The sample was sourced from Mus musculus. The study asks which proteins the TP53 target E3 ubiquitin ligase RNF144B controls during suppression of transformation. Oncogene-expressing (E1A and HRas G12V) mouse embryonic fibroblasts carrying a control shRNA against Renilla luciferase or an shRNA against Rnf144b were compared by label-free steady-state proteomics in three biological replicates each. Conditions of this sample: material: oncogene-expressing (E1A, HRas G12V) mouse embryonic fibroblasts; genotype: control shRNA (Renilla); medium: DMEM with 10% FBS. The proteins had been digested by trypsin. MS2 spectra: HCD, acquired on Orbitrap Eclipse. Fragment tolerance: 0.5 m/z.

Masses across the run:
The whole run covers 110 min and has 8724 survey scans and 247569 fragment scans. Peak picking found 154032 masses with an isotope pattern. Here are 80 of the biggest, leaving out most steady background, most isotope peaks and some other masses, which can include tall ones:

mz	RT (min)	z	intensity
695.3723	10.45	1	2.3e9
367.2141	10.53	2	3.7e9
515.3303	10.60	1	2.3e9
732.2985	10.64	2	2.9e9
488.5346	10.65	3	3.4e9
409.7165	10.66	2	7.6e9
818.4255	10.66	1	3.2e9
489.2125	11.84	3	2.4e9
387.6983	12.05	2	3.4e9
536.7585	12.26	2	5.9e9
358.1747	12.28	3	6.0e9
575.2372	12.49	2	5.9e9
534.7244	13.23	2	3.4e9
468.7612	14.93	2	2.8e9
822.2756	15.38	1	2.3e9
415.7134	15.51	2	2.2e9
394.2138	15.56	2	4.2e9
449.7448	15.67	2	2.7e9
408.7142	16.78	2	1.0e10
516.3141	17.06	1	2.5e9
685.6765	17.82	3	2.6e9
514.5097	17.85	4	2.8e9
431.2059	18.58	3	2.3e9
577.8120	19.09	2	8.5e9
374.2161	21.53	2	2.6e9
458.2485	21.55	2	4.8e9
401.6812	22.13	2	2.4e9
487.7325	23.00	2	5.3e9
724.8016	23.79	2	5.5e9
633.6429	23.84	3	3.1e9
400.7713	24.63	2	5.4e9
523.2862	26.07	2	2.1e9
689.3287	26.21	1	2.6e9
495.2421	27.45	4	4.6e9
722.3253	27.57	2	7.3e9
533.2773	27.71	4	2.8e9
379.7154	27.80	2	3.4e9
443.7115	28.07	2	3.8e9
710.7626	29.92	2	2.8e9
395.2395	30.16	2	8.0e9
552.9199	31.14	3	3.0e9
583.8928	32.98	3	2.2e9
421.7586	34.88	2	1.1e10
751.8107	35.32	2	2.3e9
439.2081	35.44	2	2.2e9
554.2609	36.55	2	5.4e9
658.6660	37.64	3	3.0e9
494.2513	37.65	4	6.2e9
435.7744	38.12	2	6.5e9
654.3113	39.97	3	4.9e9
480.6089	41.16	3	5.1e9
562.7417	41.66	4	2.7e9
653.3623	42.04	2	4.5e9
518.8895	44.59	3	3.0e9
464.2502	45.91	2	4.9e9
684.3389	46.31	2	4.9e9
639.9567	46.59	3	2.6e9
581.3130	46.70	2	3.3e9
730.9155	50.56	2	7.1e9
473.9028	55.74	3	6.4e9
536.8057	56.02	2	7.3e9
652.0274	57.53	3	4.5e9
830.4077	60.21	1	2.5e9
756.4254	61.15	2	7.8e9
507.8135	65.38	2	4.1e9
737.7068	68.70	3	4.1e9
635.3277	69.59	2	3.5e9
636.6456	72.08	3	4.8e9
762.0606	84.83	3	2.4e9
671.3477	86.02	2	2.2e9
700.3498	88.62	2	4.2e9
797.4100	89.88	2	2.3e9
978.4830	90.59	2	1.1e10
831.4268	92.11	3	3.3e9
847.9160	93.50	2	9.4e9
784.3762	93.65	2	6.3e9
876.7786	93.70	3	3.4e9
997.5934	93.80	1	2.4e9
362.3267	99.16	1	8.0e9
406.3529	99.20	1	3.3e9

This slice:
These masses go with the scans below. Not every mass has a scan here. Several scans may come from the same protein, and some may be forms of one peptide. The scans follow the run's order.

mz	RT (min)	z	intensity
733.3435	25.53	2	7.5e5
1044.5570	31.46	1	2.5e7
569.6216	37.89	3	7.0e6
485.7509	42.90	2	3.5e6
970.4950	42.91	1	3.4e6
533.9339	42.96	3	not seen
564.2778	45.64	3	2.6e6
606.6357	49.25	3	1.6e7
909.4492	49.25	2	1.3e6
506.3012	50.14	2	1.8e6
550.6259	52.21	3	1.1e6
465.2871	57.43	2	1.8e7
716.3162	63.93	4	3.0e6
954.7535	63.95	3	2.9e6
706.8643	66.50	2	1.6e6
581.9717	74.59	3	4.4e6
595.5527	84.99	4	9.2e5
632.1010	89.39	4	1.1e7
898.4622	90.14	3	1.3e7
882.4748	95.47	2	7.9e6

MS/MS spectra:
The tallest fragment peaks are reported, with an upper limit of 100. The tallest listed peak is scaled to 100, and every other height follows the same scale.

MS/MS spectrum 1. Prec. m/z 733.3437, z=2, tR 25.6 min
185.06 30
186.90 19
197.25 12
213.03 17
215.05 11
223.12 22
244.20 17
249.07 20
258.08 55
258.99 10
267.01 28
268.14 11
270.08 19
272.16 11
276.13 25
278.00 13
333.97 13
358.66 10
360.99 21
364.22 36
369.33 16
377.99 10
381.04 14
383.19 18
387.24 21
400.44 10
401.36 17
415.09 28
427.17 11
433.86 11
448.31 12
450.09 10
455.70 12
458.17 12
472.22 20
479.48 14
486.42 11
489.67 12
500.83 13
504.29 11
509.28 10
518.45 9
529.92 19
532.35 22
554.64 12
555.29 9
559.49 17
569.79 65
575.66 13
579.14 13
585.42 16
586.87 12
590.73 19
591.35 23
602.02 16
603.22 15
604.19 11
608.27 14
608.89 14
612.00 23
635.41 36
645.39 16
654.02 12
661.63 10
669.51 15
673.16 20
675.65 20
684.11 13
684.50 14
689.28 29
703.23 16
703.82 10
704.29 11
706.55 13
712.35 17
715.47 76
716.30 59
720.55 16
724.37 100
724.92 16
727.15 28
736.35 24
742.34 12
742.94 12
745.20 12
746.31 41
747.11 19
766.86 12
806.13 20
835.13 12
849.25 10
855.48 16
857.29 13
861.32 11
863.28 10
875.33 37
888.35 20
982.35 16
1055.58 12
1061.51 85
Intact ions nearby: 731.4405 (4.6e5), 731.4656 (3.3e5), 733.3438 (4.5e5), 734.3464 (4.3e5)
Peak annotations: 276.13: y2 +EK, 591.35: y5 +GEE, 982.35: y8 +FDE, 569.79: y9++ +R, 746.31: b6, 875.33: b7 +E, 1061.51: b9 +GE, 258.08: y2-H2O, 703.23: y6-NH3, 185.06: a2, 724.37: p-H2O++
Assignment: VIDRFDEGEEEK
Estimated probability: 0.99
Source protein: Protein AATF (Aatf, Q9JKX4)

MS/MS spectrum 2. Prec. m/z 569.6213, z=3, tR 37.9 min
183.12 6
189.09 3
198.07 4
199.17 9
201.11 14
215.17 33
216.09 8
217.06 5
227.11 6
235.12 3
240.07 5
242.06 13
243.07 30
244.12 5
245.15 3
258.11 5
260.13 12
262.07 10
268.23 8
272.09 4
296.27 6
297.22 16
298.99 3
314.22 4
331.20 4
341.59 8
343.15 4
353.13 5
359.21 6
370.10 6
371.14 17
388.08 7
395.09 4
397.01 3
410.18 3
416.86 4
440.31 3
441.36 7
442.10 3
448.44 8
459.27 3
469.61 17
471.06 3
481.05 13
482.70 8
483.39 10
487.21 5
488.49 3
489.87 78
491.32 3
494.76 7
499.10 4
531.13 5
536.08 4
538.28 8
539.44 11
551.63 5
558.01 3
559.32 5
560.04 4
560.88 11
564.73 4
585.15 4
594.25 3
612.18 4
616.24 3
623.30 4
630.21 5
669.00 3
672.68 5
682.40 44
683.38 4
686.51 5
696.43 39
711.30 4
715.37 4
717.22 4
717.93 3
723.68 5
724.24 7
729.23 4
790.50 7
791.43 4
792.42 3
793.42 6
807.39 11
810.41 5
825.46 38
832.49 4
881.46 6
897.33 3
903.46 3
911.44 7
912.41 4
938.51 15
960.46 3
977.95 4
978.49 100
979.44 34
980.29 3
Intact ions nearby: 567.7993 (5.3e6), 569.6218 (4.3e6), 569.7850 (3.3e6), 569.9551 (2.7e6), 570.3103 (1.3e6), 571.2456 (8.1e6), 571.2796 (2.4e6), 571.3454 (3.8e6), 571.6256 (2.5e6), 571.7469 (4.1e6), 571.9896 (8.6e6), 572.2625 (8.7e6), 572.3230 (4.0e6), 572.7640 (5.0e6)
Peak annotations: 262.07: y2 +DK, 682.40: y5 +PHW, 810.41: y6 +Q, 881.46: y7 +A, 978.49: y8 +P, 489.87: y8++, 539.44: y9++ +V, 243.07: b2 +LE, 371.14: b3 +Q, 559.32: b5 +ST, 215.17: a2, 343.15: a3, 683.38: y5 isotope, 979.44: y8 isotope
Assignment: LEQSTAVPAQPHWDK
Estimated probability: 0.99
Source protein: Presequence protease, mitochondrial (Pitrm1, Q8K411)

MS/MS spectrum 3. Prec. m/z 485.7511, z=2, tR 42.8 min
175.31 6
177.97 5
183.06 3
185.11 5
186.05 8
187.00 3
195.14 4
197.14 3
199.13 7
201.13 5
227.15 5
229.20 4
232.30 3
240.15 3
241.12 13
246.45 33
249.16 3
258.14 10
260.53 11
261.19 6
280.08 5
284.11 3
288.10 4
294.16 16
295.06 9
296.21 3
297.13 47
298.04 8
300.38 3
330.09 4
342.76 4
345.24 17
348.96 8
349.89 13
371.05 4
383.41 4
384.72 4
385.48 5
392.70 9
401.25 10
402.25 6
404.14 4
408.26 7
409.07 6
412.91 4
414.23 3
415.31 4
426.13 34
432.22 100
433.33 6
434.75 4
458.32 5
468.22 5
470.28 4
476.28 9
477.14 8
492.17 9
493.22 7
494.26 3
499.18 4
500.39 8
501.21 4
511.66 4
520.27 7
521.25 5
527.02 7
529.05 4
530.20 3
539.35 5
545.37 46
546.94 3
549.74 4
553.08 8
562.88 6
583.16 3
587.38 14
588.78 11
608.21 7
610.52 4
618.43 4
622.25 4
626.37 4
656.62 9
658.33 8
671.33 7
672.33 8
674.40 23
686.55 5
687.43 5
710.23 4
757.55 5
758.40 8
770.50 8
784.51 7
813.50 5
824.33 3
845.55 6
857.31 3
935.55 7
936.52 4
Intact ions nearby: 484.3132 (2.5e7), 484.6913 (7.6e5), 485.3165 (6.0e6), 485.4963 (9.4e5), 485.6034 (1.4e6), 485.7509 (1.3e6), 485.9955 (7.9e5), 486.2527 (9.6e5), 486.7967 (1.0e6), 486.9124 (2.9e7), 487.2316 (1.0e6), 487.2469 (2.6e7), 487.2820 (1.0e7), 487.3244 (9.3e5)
Peak annotations: 345.24: y3 +VAR, 432.22: y4 +S, 545.37: y5 +L, 674.40: y6 +E, 297.13: b3 +[Gln->pyro-Glu]-QGQ, 426.13: b4 +E, 539.35: b5 +L, 626.37: b6 +S, 414.23: y4-H2O, 392.70: y7-H2O++, 280.08: b3-NH3, 408.26: b4-H2O, 433.33: y4 isotope
Assignment: [Gln->pyro-Glu]-QGQELSVAR
Estimated probability: 0.99
Source protein: UBX domain-containing protein 1 (Ubxn1, Q922Y1)

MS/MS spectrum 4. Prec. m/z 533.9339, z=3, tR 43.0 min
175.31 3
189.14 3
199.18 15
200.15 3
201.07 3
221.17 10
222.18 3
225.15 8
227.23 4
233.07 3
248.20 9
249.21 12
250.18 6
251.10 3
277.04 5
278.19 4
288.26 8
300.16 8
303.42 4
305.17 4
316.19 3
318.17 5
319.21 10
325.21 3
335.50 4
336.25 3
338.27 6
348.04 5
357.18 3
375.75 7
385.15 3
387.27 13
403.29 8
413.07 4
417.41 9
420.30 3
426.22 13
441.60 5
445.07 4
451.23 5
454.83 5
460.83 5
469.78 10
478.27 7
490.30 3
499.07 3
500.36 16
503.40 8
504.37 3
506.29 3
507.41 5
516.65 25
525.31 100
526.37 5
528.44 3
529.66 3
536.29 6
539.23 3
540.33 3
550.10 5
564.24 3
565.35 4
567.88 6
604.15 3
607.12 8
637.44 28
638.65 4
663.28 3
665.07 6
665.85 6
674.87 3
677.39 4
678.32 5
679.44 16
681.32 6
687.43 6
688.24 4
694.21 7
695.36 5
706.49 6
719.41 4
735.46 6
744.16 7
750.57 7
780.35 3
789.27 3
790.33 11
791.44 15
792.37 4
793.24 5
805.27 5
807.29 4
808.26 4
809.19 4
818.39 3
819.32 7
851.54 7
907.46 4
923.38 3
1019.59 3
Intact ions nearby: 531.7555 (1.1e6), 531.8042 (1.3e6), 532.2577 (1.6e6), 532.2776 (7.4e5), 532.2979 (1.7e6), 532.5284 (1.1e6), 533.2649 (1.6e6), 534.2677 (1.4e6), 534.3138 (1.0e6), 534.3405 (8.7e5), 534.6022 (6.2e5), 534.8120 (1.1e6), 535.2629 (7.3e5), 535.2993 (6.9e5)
Peak annotations: 248.20: y2 +TK, 478.27: y4 +DD, 607.12: y5 +E, 694.21: y6 +S, 808.26: y7 +N, 923.38: y8 +D, 227.23: b2 +LL, 451.23: b4 +SH, 790.33: y7-H2O, 199.18: a2
Assignment: LLSHILDNSEDDTK
Estimated probability: 0.99
Source protein: Proteasome activator complex subunit 4 (Psme4, Q5SSW2)

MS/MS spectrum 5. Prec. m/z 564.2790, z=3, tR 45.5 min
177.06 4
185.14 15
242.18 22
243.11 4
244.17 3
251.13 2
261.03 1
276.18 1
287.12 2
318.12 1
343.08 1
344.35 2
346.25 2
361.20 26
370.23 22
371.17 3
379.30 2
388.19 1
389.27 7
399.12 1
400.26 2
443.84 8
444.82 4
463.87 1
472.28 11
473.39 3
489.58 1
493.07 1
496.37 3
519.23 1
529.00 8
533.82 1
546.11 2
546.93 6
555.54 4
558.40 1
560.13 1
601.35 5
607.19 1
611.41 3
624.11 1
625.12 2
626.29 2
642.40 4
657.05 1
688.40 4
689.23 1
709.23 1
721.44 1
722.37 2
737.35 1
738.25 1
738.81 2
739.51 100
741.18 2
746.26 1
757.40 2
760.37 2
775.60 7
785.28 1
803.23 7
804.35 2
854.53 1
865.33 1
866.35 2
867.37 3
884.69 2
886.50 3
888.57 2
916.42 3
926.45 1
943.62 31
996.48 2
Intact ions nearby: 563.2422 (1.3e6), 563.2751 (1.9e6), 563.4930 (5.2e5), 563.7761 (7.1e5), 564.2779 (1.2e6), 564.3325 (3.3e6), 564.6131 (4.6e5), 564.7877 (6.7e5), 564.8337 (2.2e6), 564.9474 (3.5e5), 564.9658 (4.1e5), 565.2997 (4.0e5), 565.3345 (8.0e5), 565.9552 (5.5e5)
Peak annotations: 601.35: y7, 688.40: y8 +S, 775.60: y9 +S, 803.23: b8, 916.42: b9 +L, 689.23: y8 isotope, 804.35: b8 isotope
Assignment: MFSHDGAGLSSGAGGLVK
Estimated probability: 0.90
Source protein: Rapamycin-insensitive companion of mTOR (Rictor, Q6QI06)

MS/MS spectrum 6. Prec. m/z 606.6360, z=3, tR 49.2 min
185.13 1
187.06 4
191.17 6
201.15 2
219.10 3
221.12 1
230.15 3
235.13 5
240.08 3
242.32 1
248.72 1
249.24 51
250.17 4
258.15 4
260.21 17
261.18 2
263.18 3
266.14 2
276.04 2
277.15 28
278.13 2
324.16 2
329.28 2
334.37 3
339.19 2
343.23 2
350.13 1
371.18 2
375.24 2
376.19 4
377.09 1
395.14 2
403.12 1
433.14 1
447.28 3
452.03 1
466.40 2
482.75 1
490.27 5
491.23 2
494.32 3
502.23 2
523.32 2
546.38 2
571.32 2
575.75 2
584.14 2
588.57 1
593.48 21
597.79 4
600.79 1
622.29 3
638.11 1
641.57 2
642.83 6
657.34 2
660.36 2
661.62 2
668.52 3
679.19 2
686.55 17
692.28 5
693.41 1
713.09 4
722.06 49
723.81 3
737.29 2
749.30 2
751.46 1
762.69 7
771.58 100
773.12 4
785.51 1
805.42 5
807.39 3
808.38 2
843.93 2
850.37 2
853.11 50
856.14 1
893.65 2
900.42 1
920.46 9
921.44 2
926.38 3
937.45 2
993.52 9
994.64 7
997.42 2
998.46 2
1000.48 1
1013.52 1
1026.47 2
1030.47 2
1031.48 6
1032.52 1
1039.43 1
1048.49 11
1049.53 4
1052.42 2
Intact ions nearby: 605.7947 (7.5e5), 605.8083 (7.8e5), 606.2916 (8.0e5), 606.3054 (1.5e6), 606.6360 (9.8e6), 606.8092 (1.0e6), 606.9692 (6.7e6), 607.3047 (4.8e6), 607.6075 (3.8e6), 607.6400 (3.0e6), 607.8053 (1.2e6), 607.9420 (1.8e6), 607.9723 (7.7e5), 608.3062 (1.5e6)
Peak annotations: 260.21: y2 +IK, 375.24: y3 +D, 490.27: y4 +D, 692.28: y6 +SD, 805.42: y7 +L, 920.46: y8 +D, 1048.49: y9 +Q, 593.48: y10++ +H, 642.83: y11++ +V, 686.55: y12++ +S, 722.06: y13++ +A, 771.58: y14++ +V, 853.11: y15++ +Y, 277.15: b2 +IY, 376.19: b3 +V, 447.28: b4 +A, 1031.48: y9-NH3, 249.24: a2, 377.09: b3 isotope, 491.23: y4 isotope, 693.41: y6 isotope, 921.44: y8 isotope, 1032.52: y9-NH3 isotope, 1049.53: y9 isotope
Assignment: IYVASVHQDLSDDDIK
Estimated probability: 0.99
Source protein: Poly(U)-binding-splicing factor PUF60 (Puf60, Q3UEB3)

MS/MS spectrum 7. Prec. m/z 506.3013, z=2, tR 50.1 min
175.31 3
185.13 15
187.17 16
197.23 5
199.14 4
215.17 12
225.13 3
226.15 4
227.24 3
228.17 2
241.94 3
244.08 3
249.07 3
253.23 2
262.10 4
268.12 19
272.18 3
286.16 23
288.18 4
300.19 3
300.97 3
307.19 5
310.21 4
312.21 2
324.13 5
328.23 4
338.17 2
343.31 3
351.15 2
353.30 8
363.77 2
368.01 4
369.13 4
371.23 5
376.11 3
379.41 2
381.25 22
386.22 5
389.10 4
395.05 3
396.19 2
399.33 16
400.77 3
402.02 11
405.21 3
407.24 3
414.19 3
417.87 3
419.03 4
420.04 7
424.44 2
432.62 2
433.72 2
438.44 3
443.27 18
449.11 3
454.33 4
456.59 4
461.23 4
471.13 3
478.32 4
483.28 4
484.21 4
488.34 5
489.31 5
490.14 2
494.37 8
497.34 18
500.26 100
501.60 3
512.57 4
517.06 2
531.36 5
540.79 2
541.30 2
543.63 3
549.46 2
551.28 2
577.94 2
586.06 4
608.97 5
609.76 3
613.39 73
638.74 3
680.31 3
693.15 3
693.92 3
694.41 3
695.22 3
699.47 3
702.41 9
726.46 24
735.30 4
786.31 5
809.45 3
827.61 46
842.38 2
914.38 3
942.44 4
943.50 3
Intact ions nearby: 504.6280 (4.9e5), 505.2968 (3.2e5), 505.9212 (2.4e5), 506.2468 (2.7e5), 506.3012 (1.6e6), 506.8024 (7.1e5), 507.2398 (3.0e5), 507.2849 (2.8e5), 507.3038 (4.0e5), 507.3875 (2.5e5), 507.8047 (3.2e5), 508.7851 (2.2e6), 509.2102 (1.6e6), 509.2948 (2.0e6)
Peak annotations: 386.22: y3 +PNR, 443.27: y4 +G, 500.26: y5 +G, 613.39: y6 +L, 726.46: y7 +L, 827.61: y8 +T, 185.13: b2 +AL, 286.16: b3 +T, 399.33: b4 +L, 272.18: y2-NH3, 483.28: y5-NH3, 268.12: b3-H2O, 381.25: b4-H2O, 494.37: b5-H2O, 497.34: p-H2O++
Assignment: ALTLLGGPNR
Estimated probability: 0.99
Source protein: Enhancer of mRNA-decapping protein 3 (Edc3, Q8K2D3)

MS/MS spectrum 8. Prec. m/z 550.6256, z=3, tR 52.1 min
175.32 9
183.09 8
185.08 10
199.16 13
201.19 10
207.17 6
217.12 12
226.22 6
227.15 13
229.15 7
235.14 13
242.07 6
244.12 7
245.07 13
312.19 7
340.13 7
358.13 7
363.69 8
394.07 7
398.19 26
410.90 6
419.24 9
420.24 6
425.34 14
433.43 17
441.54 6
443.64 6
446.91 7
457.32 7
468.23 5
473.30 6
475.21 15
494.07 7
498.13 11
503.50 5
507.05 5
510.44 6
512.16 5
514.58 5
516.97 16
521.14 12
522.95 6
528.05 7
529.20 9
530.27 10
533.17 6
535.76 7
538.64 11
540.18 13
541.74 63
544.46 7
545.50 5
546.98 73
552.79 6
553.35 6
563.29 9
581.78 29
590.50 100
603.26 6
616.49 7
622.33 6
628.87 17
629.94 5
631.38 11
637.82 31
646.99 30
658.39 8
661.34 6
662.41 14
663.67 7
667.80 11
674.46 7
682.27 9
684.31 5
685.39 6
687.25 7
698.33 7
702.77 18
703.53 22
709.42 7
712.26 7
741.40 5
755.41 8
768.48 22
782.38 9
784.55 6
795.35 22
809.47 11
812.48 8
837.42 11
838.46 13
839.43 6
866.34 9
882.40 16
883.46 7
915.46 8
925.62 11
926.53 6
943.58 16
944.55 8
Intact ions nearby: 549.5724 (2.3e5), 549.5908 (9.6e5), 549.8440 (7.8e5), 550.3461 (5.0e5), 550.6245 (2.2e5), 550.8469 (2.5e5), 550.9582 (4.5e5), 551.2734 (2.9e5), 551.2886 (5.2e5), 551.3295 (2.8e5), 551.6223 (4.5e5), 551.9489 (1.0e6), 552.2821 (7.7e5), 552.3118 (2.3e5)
Peak annotations: 631.38: y5, 498.13: y8++ +INH, 546.98: y9++ +P, 590.50: y10++ +S, 646.99: y11++ +L, 703.53: y12++ +L, 245.07: b2 +ED, 358.13: b3 +L, 398.19: y3-H2O, 637.82: y11-H2O++, 340.13: b3-H2O, 540.18: b5-H2O, 217.12: a2, 530.27: a5, 768.48: y6 or b7, 882.40: y7 or b8
Assignment: EDLLSPINHNTLQR
Estimated probability: 0.99
Source protein: Rapamycin-insensitive companion of mTOR (Rictor, Q6QI06)

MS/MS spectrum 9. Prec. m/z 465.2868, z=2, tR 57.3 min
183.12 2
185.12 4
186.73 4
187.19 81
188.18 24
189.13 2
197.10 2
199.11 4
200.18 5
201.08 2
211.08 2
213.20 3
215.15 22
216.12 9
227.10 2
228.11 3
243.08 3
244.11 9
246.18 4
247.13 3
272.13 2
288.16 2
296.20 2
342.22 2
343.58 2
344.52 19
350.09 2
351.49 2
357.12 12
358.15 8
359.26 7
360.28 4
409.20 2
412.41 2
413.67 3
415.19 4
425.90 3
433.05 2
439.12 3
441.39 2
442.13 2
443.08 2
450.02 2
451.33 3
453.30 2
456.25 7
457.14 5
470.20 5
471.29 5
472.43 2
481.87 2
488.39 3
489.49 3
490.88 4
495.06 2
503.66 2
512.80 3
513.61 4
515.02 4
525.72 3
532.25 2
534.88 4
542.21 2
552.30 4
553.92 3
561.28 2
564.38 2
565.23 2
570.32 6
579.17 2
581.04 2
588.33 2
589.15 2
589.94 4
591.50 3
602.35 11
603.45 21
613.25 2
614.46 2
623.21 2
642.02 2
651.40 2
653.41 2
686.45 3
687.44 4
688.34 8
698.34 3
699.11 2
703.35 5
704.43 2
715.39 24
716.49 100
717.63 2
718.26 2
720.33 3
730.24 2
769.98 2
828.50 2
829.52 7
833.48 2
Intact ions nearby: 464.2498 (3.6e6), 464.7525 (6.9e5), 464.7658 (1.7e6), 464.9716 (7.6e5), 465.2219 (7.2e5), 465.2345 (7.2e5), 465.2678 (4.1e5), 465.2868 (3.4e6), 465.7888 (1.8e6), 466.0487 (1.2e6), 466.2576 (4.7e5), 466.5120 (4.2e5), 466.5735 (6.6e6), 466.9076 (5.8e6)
Peak annotations: 246.18: y2 +VK, 359.26: y3 +L, 488.39: y4 +E, 602.35: y5 +N, 715.39: y6 +I, 828.50: y7 +L, 215.15: b2 +TL, 342.22: y3-NH3, 197.10: b2-H2O, 187.19: a2
Assignment: TLINELVK
Estimated probability: 0.85
Source protein: Cytoplasmic dynein 1 heavy chain 1 (Dync1h1, Q9JHU4)

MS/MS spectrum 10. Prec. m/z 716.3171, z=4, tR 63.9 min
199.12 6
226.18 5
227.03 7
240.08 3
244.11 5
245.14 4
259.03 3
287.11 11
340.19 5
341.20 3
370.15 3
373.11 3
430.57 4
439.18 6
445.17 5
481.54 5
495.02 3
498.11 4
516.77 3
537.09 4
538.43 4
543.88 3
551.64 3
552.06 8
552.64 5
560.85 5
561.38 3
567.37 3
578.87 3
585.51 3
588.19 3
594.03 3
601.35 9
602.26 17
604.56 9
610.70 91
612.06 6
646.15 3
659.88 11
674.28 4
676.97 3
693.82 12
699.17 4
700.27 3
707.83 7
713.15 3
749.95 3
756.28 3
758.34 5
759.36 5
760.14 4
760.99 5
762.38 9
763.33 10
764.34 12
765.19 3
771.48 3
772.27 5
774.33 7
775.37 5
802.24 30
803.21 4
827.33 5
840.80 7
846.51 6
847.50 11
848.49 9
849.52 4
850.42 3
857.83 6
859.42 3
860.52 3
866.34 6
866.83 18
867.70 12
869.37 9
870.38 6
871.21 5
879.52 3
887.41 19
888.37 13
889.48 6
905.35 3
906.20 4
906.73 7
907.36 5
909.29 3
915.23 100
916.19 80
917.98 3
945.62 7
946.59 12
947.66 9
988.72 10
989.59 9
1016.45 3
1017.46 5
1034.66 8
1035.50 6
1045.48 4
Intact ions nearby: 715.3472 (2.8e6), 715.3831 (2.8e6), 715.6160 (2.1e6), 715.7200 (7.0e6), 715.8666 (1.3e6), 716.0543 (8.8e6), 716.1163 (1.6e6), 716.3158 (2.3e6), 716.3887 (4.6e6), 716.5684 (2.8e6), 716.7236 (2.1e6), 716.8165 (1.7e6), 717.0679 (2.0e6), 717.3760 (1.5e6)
Peak annotations: 287.11: y2 +HM, 693.82: y11++, 802.24: y13++ +SE, 866.83: y14++ +E, 915.23: y15++ +P, 610.70: y15+++, 988.72: y16++ +F, 774.33: b6, 887.41: b7 +L, 869.37: b7-H2O or y21+++, 888.37: b7 isotope
Assignment: EKEEEELFPESERPEMLSEQEHM
Estimated probability: 0.99
Source protein: Poly(U)-binding-splicing factor PUF60 (Puf60, Q3UEB3)

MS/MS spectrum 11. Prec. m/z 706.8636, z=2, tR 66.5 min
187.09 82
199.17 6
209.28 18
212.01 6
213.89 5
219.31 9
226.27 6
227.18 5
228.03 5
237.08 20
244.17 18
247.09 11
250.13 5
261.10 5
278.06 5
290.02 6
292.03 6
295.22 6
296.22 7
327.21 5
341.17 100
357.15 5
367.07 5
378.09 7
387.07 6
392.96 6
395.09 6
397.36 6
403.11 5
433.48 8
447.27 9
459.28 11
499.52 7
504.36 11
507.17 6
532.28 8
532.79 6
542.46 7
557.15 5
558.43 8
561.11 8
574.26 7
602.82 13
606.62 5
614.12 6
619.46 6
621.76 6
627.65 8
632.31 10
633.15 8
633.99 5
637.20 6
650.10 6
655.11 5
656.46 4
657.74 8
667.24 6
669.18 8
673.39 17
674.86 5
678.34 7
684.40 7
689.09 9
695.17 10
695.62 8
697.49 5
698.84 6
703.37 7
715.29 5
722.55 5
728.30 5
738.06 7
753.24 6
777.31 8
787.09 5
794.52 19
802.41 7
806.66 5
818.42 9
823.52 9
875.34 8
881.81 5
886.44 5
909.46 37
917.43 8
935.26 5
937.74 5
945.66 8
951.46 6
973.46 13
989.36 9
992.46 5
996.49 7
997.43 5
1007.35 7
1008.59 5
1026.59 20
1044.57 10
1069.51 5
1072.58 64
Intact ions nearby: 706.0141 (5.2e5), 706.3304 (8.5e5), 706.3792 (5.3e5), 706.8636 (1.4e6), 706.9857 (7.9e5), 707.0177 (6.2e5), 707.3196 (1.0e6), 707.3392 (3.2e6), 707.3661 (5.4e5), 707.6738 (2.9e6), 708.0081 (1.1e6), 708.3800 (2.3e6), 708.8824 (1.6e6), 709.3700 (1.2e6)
Peak annotations: 187.09: y2 +PA, 244.17: y3 +G, 341.17: y4 +P, 237.08: b2 +HV, 532.28: b5 +PVV, 794.52: b7 +YV, 909.46: b8 +D, 1072.58: b9 +Y, 1044.57: a9, 504.36: a5 or y5
Assignment: HVPVVYVDYPGPA
Estimated probability: 0.99
Source protein: Cytoplasmic dynein 1 heavy chain 1 (Dync1h1, Q9JHU4)

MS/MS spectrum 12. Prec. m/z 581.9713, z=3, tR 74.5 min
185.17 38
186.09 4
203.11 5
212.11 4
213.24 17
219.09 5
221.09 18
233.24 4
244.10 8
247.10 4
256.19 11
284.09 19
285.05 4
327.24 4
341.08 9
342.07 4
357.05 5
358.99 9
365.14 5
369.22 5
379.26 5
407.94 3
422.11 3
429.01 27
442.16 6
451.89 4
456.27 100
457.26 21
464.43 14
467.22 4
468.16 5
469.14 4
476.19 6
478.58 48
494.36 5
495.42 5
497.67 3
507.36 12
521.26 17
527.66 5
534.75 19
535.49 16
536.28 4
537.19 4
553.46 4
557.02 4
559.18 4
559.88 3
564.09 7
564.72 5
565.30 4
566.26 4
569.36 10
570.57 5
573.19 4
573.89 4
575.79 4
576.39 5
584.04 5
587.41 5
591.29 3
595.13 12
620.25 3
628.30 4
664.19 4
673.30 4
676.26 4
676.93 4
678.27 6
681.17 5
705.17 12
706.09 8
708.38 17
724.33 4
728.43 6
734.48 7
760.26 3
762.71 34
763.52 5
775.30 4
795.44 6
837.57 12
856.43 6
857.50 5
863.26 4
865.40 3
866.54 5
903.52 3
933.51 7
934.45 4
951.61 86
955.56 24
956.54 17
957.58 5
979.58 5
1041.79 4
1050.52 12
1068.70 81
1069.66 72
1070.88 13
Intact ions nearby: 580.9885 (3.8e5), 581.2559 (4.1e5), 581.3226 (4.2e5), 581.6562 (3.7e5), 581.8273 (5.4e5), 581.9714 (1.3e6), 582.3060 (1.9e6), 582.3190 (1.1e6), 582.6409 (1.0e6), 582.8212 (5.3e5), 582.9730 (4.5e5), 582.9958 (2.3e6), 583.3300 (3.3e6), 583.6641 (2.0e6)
Peak annotations: 221.09: y2 +MA, 676.26: y6, 284.09: b3 +IGL, 591.29: b6 +IHG, 728.43: b7 +H, 856.43: b8 +Q, 429.01: b8++, 955.56: b9 +V, 478.58: b9++, 1068.70: b10 +I, 534.75: b10++, 705.17: b13++ +PWG, 762.71: b14++ +D, 256.19: a3, 956.54: b9 isotope
Assignment: IGLIHGHQVIPWGDMA
Estimated probability: 0.98
Source protein: Vacuolar protein sorting-associated protein 29 (Vps29, Q9QZ88)

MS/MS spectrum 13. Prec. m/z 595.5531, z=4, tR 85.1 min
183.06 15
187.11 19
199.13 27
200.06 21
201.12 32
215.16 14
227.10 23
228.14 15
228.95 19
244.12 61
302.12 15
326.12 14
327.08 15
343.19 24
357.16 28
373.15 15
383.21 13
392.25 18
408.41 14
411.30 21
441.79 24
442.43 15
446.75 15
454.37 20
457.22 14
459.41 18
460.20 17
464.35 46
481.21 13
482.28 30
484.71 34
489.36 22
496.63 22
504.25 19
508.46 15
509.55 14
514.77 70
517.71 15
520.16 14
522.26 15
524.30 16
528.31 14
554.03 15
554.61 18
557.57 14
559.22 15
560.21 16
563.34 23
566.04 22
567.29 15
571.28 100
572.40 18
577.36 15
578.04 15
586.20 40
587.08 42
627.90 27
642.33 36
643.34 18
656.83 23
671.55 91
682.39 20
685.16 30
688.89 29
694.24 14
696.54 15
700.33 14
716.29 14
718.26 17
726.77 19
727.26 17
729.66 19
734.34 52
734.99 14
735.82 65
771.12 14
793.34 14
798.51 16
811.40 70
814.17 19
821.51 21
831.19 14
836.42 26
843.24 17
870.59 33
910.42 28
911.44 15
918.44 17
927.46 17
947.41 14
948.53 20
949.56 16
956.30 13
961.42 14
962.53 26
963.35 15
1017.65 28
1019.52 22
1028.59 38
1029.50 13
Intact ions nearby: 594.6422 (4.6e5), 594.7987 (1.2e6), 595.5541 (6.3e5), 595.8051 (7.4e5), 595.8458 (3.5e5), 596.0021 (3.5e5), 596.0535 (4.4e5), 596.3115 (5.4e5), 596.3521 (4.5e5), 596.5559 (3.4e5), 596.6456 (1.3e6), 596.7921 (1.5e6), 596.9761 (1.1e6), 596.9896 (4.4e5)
Peak annotations: 685.16: y5, 798.51: y6 +L, 927.46: y7 +E, 464.35: y7++, 1028.59: y8 +T, 514.77: y8++, 571.28: y9++ +I, 627.90: y10++ +I, 671.55: y11++ +S, 962.53: y16++, 642.33: y16+++, 682.39: b6, 811.40: b7 +E, 910.42: b8 +V, 563.34: b10++ +QS, 793.34: b7-H2O, 735.82: y12++ or b19+++, 911.44: b8 isotope, 1029.50: y8 isotope
Assignment: TGC[Carbamidomethyl]HLLEVQSIITELC[Carbamidomethyl]HNVR
Estimated probability: 0.99
Source protein: Rapamycin-insensitive companion of mTOR (Rictor, Q6QI06)

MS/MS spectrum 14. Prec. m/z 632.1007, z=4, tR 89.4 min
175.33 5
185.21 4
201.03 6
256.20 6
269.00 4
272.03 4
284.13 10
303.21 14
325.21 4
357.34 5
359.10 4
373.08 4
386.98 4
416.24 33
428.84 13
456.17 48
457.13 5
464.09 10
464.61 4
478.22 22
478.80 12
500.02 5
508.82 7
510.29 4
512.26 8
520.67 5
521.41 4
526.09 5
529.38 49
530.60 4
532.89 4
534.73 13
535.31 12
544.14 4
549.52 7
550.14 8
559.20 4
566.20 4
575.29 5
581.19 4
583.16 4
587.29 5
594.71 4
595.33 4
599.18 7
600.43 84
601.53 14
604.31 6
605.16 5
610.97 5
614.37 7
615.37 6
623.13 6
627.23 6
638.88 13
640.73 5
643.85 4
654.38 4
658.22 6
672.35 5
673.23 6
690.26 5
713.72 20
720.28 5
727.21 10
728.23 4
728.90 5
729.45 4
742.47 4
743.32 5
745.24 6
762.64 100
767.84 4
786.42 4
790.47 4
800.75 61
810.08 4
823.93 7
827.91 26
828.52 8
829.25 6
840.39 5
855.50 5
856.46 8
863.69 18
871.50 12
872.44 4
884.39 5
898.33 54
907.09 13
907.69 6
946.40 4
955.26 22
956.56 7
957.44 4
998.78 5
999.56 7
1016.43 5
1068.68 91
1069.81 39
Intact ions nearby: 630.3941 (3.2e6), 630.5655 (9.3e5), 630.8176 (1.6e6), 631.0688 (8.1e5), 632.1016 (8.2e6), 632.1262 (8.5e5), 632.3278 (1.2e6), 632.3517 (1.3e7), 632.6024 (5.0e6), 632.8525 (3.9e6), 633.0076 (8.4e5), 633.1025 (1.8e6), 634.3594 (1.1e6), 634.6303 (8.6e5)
Relative to scan 12, this peptide measures about 781.48 Da heavier. Shared peaks include that scan's b3, b8, b8++, b9++, b10, b10++ and b14++.
Peak annotations: 303.21: y2 +QR, 416.24: y3 +L, 529.38: y4 +L, 600.43: y5 +A, 713.72: y6 +L, 800.75: y7 +S, 871.50: y8 +A, 284.13: b3 +IGL, 856.46: b8, 428.84: b8++, 478.22: b9++ +V, 1068.68: b10 +I, 534.73: b10++, 762.64: b14++, 827.91: b15++ +M, 863.69: b16++ +A, 907.09: b17++ +S, 601.53: y5 isotope, 872.44: y8 isotope, 1069.81: b10 isotope
Assignment: IGLIHGHQVIPWGDMASLALLQR
Estimated probability: 0.99
Source protein: Vacuolar protein sorting-associated protein 29 (Vps29, Q9QZ88)

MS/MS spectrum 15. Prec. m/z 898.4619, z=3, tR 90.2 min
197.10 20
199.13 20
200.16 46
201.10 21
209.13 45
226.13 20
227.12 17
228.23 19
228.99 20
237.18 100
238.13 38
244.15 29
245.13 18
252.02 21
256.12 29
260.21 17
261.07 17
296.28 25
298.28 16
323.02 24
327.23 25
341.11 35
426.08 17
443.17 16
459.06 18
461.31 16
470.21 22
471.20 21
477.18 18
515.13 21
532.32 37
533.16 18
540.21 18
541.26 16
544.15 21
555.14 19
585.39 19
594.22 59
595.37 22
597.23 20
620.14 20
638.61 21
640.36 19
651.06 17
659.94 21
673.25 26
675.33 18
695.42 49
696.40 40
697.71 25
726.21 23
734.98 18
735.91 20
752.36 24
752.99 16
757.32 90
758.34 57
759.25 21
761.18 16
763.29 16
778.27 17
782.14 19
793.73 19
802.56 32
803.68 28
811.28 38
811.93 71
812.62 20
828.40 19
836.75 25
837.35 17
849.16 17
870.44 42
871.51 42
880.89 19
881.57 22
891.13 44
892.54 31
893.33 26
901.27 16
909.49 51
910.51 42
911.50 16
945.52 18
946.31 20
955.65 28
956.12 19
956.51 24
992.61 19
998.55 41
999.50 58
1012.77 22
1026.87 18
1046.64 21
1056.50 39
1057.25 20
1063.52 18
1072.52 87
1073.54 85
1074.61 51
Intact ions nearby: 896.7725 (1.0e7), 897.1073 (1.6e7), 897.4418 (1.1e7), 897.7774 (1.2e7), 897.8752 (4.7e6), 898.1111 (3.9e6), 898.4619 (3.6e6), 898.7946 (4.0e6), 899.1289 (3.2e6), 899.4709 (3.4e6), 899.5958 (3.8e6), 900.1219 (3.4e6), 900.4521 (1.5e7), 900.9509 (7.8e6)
Against scan 11, this peptide measures about 1280.65 Da heavier. The peaks in common include scan 11's b2, b5, b8 and b9.
Peak annotations: 594.22: y5, 757.32: y6 +Y, 870.44: y7 +I, 998.55: y8 +Q, 811.28: y15++, 237.18: b2 +HV, 532.32: b5 +PVV, 695.42: b6 +Y, 909.49: b8 +VD, 1072.52: b9 +Y, 585.39: b10++ +P, 209.13: a2, 892.54: p-H2O+++, 595.37: y5 isotope, 758.34: y6 isotope
Assignment: HVPVVYVDYPGPASLTQIYGTFNR
Estimated probability: 0.90
Source protein: Cytoplasmic dynein 1 heavy chain 1 (Dync1h1, Q9JHU4)

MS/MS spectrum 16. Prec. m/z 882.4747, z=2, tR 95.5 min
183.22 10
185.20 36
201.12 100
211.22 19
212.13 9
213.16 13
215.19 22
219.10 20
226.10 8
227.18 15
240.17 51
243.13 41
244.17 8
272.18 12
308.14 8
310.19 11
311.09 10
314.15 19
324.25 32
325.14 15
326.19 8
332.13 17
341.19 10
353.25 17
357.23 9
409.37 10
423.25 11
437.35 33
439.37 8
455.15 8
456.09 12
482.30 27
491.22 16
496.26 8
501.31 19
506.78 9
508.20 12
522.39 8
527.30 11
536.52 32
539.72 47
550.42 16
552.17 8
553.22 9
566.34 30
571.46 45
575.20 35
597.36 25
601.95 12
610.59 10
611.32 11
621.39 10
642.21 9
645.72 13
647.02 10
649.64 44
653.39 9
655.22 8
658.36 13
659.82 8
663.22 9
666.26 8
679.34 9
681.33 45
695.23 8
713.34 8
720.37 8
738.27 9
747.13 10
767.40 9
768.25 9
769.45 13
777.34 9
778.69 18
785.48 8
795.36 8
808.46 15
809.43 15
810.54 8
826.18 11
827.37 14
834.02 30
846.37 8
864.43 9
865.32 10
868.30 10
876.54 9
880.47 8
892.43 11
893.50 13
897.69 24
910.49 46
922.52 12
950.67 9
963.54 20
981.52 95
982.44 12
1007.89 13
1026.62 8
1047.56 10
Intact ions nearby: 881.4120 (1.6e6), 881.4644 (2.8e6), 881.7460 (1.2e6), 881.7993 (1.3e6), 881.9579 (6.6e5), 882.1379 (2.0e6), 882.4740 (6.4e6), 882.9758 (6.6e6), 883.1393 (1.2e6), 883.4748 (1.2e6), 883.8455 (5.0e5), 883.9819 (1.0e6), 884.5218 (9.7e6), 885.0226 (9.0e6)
Peak annotations: 219.10: y2 +EA, 332.13: y3 +L, 571.46: y6 +PAA, 213.16: b2 +LV, 310.19: b3 +P, 423.25: b4 +L, 536.52: b5 +L, 649.64: b6 +L, 778.69: b7 +E, 893.50: b8 +D, 950.67: b9 +G, 185.20: a2
Assignment: LVPLLLEDGGDAPAALEA
Estimated probability: 0.99
Source protein: Cytoplasmic dynein 1 heavy chain 1 (Dync1h1, Q9JHU4)

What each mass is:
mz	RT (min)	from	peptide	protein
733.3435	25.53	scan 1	VIDRFDEGEEEK	Aatf
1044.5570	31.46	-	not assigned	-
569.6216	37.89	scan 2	LEQSTAVPAQPHWDK	Pitrm1
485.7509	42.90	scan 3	[Gln->pyro-Glu]-QGQELSVAR	Ubxn1
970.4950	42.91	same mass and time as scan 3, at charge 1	[Gln->pyro-Glu]-QGQELSVAR	Ubxn1
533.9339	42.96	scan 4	LLSHILDNSEDDTK	Psme4
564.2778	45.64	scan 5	MFSHDGAGLSSGAGGLVK	Rictor
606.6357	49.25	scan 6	IYVASVHQDLSDDDIK	Puf60
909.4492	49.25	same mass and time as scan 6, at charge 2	IYVASVHQDLSDDDIK	Puf60
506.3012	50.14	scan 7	ALTLLGGPNR	Edc3
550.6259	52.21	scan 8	EDLLSPINHNTLQR	Rictor
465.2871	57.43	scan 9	TLINELVK	Dync1h1
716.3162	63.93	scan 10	EKEEEELFPESERPEMLSEQEHM	Puf60
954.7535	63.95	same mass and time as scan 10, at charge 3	EKEEEELFPESERPEMLSEQEHM	Puf60
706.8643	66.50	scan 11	HVPVVYVDYPGPA	Dync1h1
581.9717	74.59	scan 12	IGLIHGHQVIPWGDMA	Vps29
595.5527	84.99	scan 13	TGC[Carbamidomethyl]HLLEVQSIITELC[Carbamidomethyl]HNVR	Rictor
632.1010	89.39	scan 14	IGLIHGHQVIPWGDMASLALLQR	Vps29
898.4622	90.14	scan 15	HVPVVYVDYPGPASLTQIYGTFNR	Dync1h1
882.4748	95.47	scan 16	LVPLLLEDGGDAPAALEA	Dync1h1

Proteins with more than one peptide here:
- Scans 5, 8 and 13: 3 peptides of Rapamycin-insensitive companion of mTOR (Rictor, Q6QI06). These scans cover residues 891-910, 1391-1404 and 1459-1476 of its 1708 residues.
- Scans 6 and 10: 2 peptides of Poly(U)-binding-splicing factor PUF60 (Puf60, Q3UEB3). These scans cover residues 233-248 and 423-445 of its 564 residues.
- Scans 9, 11, 15 and 16: 4 peptides of Cytoplasmic dynein 1 heavy chain 1 (Dync1h1, Q9JHU4). These scans cover residues 35-52, 2728-2751 and 4448-4455 of its 4644 residues.
- Scans 12 and 14: 2 peptides of Vacuolar protein sorting-associated protein 29 (Vps29, Q9QZ88). These scans cover residues 82-104 of its 182 residues.